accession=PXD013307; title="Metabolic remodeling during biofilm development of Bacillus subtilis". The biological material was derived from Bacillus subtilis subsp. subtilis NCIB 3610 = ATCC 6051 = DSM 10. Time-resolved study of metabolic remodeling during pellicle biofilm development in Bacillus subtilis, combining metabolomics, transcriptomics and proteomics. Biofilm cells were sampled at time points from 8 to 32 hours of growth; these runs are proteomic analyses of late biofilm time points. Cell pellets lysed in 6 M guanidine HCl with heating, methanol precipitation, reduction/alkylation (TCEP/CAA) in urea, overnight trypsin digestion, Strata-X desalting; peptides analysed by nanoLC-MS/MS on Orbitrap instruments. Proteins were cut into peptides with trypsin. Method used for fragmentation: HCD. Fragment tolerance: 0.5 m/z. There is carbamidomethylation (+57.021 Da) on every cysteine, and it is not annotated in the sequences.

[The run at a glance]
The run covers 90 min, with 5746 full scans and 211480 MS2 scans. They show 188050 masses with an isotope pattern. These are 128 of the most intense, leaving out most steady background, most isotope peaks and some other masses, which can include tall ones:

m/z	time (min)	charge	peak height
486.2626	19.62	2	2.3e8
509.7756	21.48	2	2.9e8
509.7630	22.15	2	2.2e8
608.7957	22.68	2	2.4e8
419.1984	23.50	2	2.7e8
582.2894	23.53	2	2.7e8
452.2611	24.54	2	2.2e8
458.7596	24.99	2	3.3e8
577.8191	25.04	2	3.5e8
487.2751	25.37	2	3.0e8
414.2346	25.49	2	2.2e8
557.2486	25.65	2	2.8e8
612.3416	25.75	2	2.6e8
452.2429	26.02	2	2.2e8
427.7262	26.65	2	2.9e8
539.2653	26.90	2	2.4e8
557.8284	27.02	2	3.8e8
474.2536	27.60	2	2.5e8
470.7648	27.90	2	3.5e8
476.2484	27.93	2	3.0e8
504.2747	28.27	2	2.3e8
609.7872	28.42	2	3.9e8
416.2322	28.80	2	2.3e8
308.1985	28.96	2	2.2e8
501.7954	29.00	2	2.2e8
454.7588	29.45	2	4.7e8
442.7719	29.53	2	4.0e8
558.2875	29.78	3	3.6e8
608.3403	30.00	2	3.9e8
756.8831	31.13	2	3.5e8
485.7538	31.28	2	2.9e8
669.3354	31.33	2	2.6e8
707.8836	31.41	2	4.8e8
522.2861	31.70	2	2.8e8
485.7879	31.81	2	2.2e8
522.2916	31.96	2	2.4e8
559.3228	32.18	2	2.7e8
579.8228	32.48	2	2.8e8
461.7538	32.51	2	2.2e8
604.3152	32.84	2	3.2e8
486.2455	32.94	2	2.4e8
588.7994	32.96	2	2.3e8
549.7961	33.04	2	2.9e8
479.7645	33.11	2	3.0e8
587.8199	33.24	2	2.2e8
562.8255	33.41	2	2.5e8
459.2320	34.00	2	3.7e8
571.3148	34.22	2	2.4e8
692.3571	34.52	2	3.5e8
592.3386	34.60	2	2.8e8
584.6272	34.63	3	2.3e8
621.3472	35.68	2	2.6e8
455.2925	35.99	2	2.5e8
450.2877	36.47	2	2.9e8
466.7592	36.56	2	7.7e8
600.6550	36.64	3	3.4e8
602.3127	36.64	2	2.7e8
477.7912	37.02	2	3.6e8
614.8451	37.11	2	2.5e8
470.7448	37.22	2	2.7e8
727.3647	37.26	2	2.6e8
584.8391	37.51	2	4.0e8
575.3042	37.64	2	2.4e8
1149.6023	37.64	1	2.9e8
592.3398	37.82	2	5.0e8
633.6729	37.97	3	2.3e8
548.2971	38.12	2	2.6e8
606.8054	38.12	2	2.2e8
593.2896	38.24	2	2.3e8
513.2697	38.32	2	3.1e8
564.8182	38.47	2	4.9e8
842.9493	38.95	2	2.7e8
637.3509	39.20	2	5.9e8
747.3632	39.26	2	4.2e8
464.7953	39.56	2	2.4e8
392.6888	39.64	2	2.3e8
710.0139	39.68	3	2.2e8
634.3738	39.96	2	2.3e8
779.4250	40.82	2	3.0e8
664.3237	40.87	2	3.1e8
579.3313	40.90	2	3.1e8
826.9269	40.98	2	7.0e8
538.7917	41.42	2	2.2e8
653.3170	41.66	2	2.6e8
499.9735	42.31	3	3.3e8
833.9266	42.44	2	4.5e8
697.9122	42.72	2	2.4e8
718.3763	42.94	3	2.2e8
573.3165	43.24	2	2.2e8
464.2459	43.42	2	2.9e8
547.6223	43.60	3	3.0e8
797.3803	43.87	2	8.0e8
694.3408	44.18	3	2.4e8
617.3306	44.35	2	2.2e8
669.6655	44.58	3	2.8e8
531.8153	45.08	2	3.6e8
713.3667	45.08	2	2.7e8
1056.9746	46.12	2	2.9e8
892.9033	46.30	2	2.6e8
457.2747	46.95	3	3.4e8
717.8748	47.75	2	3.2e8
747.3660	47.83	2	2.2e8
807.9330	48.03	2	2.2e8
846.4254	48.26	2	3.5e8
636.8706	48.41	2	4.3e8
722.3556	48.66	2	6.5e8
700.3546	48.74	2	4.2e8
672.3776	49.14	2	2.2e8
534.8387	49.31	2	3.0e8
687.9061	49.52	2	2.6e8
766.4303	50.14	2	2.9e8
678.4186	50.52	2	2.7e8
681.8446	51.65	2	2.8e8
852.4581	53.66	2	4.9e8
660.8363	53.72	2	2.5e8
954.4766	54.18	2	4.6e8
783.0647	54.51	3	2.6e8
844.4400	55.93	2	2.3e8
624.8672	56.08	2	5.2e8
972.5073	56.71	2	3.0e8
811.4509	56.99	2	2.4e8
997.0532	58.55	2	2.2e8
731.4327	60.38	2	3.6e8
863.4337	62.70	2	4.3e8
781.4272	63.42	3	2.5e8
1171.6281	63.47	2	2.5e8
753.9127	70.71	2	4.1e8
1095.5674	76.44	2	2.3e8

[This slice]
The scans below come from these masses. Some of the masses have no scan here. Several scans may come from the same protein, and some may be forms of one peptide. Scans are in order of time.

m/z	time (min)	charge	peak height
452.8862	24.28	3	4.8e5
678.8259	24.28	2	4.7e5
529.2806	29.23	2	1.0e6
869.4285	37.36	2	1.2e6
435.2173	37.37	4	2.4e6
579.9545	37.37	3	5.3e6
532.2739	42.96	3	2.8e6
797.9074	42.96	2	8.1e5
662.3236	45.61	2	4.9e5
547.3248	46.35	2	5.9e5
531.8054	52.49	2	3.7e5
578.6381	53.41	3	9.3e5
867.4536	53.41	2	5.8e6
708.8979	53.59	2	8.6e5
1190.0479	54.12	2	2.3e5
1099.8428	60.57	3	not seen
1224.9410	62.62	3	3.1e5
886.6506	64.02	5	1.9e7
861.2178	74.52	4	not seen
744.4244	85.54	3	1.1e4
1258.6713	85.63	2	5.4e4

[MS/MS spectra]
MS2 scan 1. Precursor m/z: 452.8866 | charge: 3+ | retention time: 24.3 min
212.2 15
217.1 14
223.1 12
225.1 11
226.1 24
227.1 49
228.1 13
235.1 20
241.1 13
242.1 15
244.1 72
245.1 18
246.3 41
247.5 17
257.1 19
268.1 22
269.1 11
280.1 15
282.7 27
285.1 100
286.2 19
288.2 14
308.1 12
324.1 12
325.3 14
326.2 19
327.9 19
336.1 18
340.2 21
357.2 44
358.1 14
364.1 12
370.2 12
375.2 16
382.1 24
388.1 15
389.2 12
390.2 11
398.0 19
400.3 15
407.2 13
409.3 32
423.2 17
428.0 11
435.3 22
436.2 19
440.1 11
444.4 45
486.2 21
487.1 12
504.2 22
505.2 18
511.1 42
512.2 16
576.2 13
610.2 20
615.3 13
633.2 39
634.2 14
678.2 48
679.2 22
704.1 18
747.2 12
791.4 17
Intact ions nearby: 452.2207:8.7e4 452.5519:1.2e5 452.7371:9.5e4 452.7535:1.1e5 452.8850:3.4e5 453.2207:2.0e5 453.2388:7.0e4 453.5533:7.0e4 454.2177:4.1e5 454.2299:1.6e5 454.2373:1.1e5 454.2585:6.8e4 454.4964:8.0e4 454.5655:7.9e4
Labelled peaks: {"246.3": "y2", "375.2": "y3", "504.2": "y4", "633.2": "y5", "747.2": "y6", "285.1": "b2", "382.1": "b3", "511.1": "b4", "610.2": "b5", "357.2": "y3-18", "486.2": "y4-18", "364.1": "b3-18", "257.1": "a2", "512.2": "b4 M+1", "634.2": "y5 M+1"}
Match: FHPEVNEEEVK (prob. 99%)
Source protein: Catabolic NAD-specific glutamate dehydrogenase RocG (rocG, P39633)

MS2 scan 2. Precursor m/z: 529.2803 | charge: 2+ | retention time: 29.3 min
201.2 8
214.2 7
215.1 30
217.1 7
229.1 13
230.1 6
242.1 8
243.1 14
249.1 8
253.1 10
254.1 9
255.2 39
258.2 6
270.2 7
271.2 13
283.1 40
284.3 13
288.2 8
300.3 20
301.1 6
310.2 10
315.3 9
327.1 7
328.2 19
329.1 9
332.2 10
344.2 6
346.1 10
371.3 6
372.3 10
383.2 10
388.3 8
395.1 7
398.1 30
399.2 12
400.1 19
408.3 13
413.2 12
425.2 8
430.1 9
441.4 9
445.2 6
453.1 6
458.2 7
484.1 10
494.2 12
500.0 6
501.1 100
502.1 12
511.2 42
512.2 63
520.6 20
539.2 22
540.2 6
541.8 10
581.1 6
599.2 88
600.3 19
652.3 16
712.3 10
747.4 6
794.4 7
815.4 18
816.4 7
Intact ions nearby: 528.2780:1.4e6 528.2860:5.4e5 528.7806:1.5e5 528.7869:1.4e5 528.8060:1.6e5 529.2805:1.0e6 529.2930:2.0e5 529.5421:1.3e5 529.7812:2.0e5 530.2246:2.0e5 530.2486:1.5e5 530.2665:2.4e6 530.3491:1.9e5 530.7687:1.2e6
Labelled peaks: {"332.2": "y3", "445.2": "y4", "599.2": "y6", "300.3": "y6^2+", "712.3": "y7", "217.1": "b2", "346.1": "b3", "258.2": "y2-17", "315.3": "y3-17", "328.2": "b3-18", "520.6": "precursor-18^2+", "600.3": "y6 M+1"}
Match: ESELPGIGQK (prob. 99%)
Source protein: Uncharacterized protein YrvC (yrvC, O32046)

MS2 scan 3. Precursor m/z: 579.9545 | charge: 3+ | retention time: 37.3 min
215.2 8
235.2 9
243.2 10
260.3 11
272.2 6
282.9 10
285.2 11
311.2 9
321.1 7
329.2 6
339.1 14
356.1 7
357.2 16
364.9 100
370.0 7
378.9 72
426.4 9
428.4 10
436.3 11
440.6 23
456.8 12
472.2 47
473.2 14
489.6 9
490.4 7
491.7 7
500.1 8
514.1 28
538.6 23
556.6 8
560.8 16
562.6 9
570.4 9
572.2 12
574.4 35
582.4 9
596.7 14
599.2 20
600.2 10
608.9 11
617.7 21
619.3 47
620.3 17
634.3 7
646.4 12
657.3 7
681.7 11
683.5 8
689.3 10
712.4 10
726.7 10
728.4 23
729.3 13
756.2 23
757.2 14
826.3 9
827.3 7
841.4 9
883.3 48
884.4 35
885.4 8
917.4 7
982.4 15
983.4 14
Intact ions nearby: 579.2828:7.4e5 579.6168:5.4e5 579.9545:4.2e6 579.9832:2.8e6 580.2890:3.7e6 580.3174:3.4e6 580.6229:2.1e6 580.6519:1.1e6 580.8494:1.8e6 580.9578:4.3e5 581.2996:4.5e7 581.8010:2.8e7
Labelled peaks: {"436.3": "y3", "599.2": "y4", "712.4": "y5", "826.3": "y6", "883.3": "y7", "982.4": "y8", "491.7": "y8^2+", "634.3": "y10^2+", "357.2": "b3", "472.2": "b4", "619.3": "b5", "378.9": "b6^2+", "428.4": "b7^2+", "456.8": "b8^2+", "570.4": "b10^2+", "339.1": "b3-18", "329.2": "a3", "756.2": "b6 or y12^2+", "473.2": "b4 M+1", "600.2": "y4 M+1", "620.3": "b5 M+1", "884.4": "y7 M+1"}
Match: AREDFHVGNLYFNR (prob. 99%)
Source protein: 1-pyrroline-5-carboxylate dehydrogenase (rocA, P39634)

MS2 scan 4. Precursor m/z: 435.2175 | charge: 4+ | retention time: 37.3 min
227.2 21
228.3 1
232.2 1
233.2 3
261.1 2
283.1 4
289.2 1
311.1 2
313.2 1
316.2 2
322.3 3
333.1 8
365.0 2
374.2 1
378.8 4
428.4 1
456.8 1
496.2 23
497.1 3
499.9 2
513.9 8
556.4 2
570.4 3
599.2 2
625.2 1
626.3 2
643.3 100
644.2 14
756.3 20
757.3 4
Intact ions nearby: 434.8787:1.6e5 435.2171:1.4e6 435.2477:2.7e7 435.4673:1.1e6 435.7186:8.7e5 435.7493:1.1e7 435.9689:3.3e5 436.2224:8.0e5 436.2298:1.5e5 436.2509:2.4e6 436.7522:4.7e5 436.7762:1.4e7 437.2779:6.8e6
Labelled peaks: {"756.3": "b6", "378.8": "b6^2+", "513.9": "b9^2+", "570.4": "b10^2+", "643.3": "b11-18^2+ or b11-17^2+", "757.3": "b6 M+1"}
Match: AREDFHVGNLYFNR (prob. 99%)
Source protein: 1-pyrroline-5-carboxylate dehydrogenase (rocA, P39634)

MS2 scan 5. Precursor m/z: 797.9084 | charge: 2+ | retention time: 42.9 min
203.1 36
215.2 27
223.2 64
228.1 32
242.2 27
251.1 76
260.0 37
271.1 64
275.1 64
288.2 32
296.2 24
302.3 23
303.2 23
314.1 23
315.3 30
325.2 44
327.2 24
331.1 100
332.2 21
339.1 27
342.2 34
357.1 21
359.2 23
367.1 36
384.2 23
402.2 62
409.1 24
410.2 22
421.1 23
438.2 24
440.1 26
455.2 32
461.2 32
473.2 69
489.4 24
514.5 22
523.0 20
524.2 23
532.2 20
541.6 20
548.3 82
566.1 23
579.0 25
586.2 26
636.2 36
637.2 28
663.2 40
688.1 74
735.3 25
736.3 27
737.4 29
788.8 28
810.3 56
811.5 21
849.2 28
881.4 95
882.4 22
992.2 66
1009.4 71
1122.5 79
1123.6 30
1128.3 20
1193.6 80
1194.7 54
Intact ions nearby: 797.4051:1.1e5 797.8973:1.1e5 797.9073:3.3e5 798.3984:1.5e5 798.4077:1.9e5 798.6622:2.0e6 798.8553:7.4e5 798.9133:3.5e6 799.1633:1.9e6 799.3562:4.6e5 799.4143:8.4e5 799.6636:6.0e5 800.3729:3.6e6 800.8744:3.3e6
Labelled peaks: {"275.1": "y2", "461.2": "y3", "548.3": "y4", "663.2": "y5", "810.3": "y6", "881.4": "y7", "1009.4": "y8", "1122.5": "y9", "1193.6": "y10", "203.1": "b2", "331.1": "b3", "402.2": "b4", "473.2": "b5", "586.2": "b6", "314.1": "b3-17", "384.2": "b4-18", "455.2": "b5-18", "788.8": "precursor-18^2+", "811.5": "y6 M+1", "882.4": "y7 M+1", "1123.6": "y9 M+1", "1194.7": "y10 M+1"}
Match: AMQAALQAFDSWKK (prob. 99%)
Source protein: 1-pyrroline-5-carboxylate dehydrogenase (rocA, P39634)

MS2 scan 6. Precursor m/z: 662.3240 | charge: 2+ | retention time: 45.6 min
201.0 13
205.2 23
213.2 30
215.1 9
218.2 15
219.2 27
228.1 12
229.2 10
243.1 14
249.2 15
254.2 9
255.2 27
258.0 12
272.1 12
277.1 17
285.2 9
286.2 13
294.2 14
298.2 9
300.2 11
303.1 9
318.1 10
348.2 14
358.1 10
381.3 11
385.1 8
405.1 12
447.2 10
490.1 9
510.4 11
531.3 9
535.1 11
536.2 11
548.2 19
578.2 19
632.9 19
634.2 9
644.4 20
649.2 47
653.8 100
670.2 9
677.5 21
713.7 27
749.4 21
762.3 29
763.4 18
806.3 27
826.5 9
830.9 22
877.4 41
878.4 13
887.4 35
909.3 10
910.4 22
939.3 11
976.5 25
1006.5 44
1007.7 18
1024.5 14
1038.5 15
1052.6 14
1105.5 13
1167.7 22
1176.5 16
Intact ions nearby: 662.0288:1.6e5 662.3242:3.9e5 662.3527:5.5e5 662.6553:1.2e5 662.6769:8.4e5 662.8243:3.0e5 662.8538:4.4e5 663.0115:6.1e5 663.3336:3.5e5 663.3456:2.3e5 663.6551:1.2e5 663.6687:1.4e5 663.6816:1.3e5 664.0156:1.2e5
Labelled peaks: {"303.1": "y2", "548.2": "y4", "649.2": "y5", "762.3": "y6", "877.4": "y7", "1006.5": "y8", "1176.5": "y10", "205.2": "b2", "318.1": "b3", "447.2": "b4", "285.2": "y2-18", "531.3": "y4-17", "300.2": "b3-18", "763.4": "y6 M+1", "878.4": "y7 M+1"}
Match: FGLEDITNMQR (prob. 99%)
Source protein: Teichoic acid glycerol-phosphate primase (tagB, P27621)

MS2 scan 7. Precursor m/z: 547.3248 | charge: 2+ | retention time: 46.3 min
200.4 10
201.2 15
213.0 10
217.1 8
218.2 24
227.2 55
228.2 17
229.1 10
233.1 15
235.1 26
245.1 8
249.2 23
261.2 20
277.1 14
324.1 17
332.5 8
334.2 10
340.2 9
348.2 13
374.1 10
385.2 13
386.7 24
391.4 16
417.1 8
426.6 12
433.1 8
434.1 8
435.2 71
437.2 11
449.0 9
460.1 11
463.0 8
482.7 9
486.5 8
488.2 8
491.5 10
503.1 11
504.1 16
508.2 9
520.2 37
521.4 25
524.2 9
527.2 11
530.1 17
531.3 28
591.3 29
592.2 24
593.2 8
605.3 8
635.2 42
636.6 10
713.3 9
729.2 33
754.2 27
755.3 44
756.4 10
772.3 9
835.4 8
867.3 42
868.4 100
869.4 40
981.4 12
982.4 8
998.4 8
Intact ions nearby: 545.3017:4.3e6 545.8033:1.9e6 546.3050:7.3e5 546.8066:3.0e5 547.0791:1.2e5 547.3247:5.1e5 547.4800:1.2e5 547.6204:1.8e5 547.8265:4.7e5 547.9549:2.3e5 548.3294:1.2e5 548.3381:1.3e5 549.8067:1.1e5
Labelled peaks: {"520.2": "y4", "591.3": "y5", "754.2": "y6", "867.3": "y7", "227.2": "b2", "340.2": "b3", "772.3": "b7", "503.1": "b4 or y4-17"}
Match: IILYAPTFR (prob. 90%)
Source protein: Teichoic acid glycerol-phosphate primase (tagB, P27621)

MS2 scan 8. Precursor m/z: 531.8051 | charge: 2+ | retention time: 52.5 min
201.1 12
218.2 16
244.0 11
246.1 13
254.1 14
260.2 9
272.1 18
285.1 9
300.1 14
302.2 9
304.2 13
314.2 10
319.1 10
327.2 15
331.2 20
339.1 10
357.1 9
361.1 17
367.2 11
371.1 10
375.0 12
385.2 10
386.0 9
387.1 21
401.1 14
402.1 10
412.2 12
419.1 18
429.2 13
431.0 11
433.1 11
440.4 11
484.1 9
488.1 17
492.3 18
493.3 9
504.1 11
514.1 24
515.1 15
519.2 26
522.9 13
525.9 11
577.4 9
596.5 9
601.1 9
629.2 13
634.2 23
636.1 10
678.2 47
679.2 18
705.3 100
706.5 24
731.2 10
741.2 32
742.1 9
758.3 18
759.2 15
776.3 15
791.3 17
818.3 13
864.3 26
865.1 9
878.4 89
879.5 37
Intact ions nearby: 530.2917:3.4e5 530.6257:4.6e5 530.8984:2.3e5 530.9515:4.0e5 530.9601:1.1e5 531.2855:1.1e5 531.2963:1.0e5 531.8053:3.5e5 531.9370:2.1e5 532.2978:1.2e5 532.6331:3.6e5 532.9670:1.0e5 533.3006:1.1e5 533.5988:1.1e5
Labelled peaks: {"260.2": "y2", "361.1": "y3", "492.3": "y4", "678.2": "y5", "791.3": "y6", "878.4": "y7", "272.1": "b3", "385.2": "b4", "254.1": "b3-18", "367.2": "b4-18", "244.0": "a3", "522.9": "precursor-18^2+", "679.2": "y5 M+1", "879.5": "y7 M+1"}
Match: ALSIWMTLK (prob. 99%)
Source protein: Catabolic NAD-specific glutamate dehydrogenase RocG (rocG, P39633)

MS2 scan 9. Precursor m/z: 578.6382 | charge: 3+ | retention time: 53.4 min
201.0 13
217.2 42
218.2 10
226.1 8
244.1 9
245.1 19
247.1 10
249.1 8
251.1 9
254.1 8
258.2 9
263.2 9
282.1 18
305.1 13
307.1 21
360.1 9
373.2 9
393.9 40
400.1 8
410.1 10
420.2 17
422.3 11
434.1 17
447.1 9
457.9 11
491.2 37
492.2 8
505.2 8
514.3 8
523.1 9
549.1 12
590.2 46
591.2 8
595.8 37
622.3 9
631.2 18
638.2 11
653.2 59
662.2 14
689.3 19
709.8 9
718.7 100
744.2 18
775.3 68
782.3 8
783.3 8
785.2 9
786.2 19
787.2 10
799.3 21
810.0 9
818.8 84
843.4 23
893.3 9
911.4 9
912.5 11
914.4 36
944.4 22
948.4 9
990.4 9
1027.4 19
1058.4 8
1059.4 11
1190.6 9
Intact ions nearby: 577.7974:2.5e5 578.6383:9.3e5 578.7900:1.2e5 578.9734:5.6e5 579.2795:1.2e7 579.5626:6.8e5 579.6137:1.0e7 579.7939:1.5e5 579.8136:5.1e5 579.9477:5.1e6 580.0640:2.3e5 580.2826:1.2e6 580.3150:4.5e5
Labelled peaks: {"307.1": "y2", "420.2": "y3", "491.2": "y4", "590.2": "y5", "689.3": "y6", "393.9": "y7^2+", "843.4": "y8", "422.3": "y8^2+", "990.4": "y9", "245.1": "b2", "373.2": "b3", "631.2": "b5", "744.2": "b6", "948.4": "b8", "523.1": "b9^2+", "622.3": "b11^2+", "1027.4": "b9-18", "514.3": "b9-18^2+", "217.2": "a2", "492.2": "y4 M+1", "591.2": "y5 M+1"}
Match: LMQEEIFGPVVAICK (prob. 99%)
Source protein: 1-pyrroline-5-carboxylate dehydrogenase (rocA, P39634)

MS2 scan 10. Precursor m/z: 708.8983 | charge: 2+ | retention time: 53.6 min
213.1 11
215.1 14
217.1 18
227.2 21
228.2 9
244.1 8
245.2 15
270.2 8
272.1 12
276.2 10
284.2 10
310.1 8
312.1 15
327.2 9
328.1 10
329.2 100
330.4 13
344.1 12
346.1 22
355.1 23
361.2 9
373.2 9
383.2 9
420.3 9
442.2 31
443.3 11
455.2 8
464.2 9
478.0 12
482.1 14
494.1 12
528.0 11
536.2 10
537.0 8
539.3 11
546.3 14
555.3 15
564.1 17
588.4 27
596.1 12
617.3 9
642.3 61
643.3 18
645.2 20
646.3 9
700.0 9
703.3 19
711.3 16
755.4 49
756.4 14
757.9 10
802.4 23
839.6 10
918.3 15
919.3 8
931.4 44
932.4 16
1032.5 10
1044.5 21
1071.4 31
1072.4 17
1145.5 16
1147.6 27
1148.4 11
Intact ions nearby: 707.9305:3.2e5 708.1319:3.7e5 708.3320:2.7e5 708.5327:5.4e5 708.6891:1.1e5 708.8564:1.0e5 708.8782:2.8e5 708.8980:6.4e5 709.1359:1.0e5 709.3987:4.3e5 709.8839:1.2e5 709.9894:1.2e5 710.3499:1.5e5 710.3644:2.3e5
Labelled peaks: {"329.2": "y3", "442.2": "y4", "555.3": "y5", "642.3": "y6", "755.4": "y7", "1032.5": "y9", "1147.6": "y10", "270.2": "b3", "312.1": "y3-17", "700.0": "precursor-18^2+", "443.3": "y4 M+1", "643.3": "y6 M+1", "756.4": "y7 M+1", "1148.4": "y10 M+1"}
Match: GLVDNYLSIIPGR (prob. 99%)
Source protein: Teichoic acid glycerol-phosphate primase (tagB, P27621)

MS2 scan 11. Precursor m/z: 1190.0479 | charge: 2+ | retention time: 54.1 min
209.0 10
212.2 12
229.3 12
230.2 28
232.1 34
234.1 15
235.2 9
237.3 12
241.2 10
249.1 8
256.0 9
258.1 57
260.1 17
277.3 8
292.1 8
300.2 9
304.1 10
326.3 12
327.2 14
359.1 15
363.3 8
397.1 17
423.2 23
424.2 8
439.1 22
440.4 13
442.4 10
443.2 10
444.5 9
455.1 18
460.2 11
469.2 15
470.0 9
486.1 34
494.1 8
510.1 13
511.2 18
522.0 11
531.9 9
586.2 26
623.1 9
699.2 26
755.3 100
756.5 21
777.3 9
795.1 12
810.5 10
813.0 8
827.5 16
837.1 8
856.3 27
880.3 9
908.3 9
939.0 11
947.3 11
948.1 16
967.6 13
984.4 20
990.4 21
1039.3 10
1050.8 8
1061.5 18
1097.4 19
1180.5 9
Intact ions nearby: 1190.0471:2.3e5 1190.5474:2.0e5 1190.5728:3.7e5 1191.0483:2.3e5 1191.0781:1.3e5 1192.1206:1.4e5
Labelled peaks: {"234.1": "y2", "397.1": "y3", "511.2": "y4", "755.3": "y6", "856.3": "y7", "984.4": "y8", "1097.4": "y9", "827.5": "y14^2+", "232.1": "b2", "510.1": "b4", "1039.3": "b9", "908.3": "b8-18", "756.5": "y6 M+1"}
Match: ACYDSESLINEIQTPFNYSK (prob. 99%)
Source protein: Teichoic acid glycerol-phosphate primase (tagB, P27621)

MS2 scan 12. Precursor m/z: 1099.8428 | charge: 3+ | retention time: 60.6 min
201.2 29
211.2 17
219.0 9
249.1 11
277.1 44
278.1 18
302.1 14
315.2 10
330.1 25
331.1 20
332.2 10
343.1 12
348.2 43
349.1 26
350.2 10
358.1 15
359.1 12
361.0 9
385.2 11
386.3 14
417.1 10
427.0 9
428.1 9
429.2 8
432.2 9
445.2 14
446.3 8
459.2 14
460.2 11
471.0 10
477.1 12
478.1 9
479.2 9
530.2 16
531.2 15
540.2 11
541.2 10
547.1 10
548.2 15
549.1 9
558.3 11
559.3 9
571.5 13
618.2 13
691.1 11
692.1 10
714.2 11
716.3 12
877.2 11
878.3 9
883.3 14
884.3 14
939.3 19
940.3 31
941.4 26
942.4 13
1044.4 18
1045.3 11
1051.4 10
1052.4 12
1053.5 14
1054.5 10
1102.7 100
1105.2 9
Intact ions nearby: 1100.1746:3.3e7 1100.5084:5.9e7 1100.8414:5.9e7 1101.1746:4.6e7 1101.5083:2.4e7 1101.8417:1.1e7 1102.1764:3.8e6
Labelled peaks: -
Match: unassigned

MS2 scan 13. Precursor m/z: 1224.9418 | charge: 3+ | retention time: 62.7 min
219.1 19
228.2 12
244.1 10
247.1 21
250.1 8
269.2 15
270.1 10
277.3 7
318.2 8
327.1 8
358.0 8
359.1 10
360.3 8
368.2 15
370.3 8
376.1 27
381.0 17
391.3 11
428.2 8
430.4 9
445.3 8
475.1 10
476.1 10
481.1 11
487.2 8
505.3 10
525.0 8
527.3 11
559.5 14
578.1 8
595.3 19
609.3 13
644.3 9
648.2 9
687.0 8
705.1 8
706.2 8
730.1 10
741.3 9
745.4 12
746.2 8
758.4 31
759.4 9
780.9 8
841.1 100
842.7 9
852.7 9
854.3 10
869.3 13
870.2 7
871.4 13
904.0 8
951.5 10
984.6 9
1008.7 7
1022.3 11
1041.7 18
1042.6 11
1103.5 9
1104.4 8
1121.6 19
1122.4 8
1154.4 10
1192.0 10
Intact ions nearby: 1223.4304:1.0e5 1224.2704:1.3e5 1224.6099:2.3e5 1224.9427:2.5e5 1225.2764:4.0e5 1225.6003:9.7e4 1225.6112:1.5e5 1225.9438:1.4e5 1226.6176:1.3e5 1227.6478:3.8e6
Labelled peaks: {"244.1": "y2", "381.0": "y3", "609.3": "y5", "869.3": "y7", "984.6": "y8", "1041.7": "y9", "578.1": "y10^2+", "841.1": "y16^2+", "780.9": "y22^3+", "247.1": "b2", "376.1": "b3", "475.1": "b4", "951.5": "b8", "1121.6": "b10", "358.0": "b3-18", "1103.5": "b10-18", "219.1": "a2", "870.2": "y7 M+1", "1042.6": "y9 M+1", "1122.4": "b10 M+1"}
Match: FVEVM(ox)EEAGLPNGVLNYIPGDGAEIGDFLVEHPK via the M+1 peak (prob. 80%); alternatively FVEVM(ox)EEAGLPN(deam)GVLNYIPGDGAEIGDFLVEHPK (prob. 10%)
Source protein: 1-pyrroline-5-carboxylate dehydrogenase (rocA, P39634)

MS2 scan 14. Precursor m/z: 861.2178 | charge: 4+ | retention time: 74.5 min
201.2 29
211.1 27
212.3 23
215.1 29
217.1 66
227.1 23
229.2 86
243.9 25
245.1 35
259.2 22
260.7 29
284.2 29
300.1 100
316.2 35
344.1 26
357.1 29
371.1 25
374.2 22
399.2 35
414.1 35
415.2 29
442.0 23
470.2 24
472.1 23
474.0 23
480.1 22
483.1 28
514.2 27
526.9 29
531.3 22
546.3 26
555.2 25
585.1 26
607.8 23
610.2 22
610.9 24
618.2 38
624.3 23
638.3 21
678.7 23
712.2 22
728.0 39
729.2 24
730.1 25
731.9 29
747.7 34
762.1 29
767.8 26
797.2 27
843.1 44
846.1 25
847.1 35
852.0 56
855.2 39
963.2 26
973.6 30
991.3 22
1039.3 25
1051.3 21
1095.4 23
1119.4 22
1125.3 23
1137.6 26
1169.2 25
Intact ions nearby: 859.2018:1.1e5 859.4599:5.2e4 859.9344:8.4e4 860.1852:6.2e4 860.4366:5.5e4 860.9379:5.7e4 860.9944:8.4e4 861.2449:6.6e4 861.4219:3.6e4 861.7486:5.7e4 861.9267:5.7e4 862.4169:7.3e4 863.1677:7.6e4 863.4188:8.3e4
Labelled peaks: -
Match: no confident match

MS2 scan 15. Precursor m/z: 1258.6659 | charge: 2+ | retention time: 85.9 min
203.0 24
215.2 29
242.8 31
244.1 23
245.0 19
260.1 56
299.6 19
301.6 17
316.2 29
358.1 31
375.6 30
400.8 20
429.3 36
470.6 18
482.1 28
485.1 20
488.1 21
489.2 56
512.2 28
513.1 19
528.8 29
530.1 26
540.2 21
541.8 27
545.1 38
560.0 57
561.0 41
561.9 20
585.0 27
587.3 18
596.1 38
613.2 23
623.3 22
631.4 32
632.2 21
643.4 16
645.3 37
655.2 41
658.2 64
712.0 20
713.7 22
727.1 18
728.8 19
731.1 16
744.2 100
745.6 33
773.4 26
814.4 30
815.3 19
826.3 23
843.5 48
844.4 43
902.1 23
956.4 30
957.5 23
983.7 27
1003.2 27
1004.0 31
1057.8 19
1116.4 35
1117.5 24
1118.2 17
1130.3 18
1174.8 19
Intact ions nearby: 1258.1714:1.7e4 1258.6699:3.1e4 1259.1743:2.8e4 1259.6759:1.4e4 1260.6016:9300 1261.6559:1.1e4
Labelled peaks: {"260.1": "y2", "488.1": "y4", "545.1": "y5", "658.2": "y6", "773.4": "y7", "902.1": "y8", "1003.2": "y9", "1116.4": "y10", "203.0": "b2", "316.2": "b3", "560.0": "b5", "744.2": "b7", "843.5": "b8", "956.4": "b9", "655.2": "b6-18", "957.5": "b9 M+1", "1117.5": "y10 M+1"}
Match: AMLEDIAVLTGGEVITEDLGLDLK via the M+1 peak (prob. 90%)
Source protein: Chaperonin GroEL (groEL, P28598)

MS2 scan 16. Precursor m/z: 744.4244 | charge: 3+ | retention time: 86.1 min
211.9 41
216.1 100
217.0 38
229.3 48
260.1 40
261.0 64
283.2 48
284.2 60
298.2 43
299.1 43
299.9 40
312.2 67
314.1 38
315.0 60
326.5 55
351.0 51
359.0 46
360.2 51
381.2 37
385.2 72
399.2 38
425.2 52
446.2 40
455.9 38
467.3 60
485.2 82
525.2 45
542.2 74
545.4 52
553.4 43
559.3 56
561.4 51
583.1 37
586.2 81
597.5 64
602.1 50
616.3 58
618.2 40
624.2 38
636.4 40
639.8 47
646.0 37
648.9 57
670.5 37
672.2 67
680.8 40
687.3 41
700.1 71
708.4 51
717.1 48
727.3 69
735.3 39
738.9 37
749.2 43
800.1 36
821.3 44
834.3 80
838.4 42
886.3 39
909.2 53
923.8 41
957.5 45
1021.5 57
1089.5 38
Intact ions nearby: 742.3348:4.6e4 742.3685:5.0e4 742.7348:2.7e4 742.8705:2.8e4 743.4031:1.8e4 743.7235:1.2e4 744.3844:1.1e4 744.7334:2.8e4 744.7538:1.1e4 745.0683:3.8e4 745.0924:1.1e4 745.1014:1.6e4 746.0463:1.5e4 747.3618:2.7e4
Labelled peaks: -
Match: no reliable match

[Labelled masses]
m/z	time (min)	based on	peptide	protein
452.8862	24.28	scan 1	FHPEVNEEEVK	rocG
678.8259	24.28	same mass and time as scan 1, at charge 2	FHPEVNEEEVK	rocG
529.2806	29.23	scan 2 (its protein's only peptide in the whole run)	ESELPGIGQK	yrvC (rests on one peptide)
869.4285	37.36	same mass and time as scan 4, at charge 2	AREDFHVGNLYFNR	rocA
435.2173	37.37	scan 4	AREDFHVGNLYFNR	rocA
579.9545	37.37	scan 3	AREDFHVGNLYFNR	rocA
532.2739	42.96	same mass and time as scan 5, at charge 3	AMQAALQAFDSWKK	rocA
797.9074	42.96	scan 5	AMQAALQAFDSWKK	rocA
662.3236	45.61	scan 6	FGLEDITNMQR	tagB
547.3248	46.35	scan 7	IILYAPTFR	tagB
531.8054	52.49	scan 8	ALSIWMTLK	rocG
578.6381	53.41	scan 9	LMQEEIFGPVVAICK	rocA
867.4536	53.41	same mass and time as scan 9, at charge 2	LMQEEIFGPVVAICK	rocA
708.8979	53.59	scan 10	GLVDNYLSIIPGR	tagB
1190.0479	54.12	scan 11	ACYDSESLINEIQTPFNYSK	tagB
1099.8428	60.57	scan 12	unassigned	-
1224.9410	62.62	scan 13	FVEVM(ox)EEAGLPNGVLNYIPGDGAEIGDFLVEHPK via the M+1 peak (uncertain)	rocA
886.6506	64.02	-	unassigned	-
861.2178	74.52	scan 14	unassigned	-
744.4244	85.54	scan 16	unassigned	-
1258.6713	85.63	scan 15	AMLEDIAVLTGGEVITEDLGLDLK via the M+1 peak	groEL

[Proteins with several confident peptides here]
- Scans 1 and 8: 2 peptides of Catabolic NAD-specific glutamate dehydrogenase RocG (rocG, P39633). These scans cover residues 85-104 of its 424 residues.
- Scans 3, 4, 5, 9 and 13: 4 peptides of 1-pyrroline-5-carboxylate dehydrogenase (rocA, P39634). These scans cover residues 78-91, 217-250, 412-426 and 459-472 of its 515 residues.
- Scans 6, 7, 10 and 11: 4 peptides of Teichoic acid glycerol-phosphate primase (tagB, P27621). These scans cover residues 134-144, 214-222 and 320-352 of its 381 residues.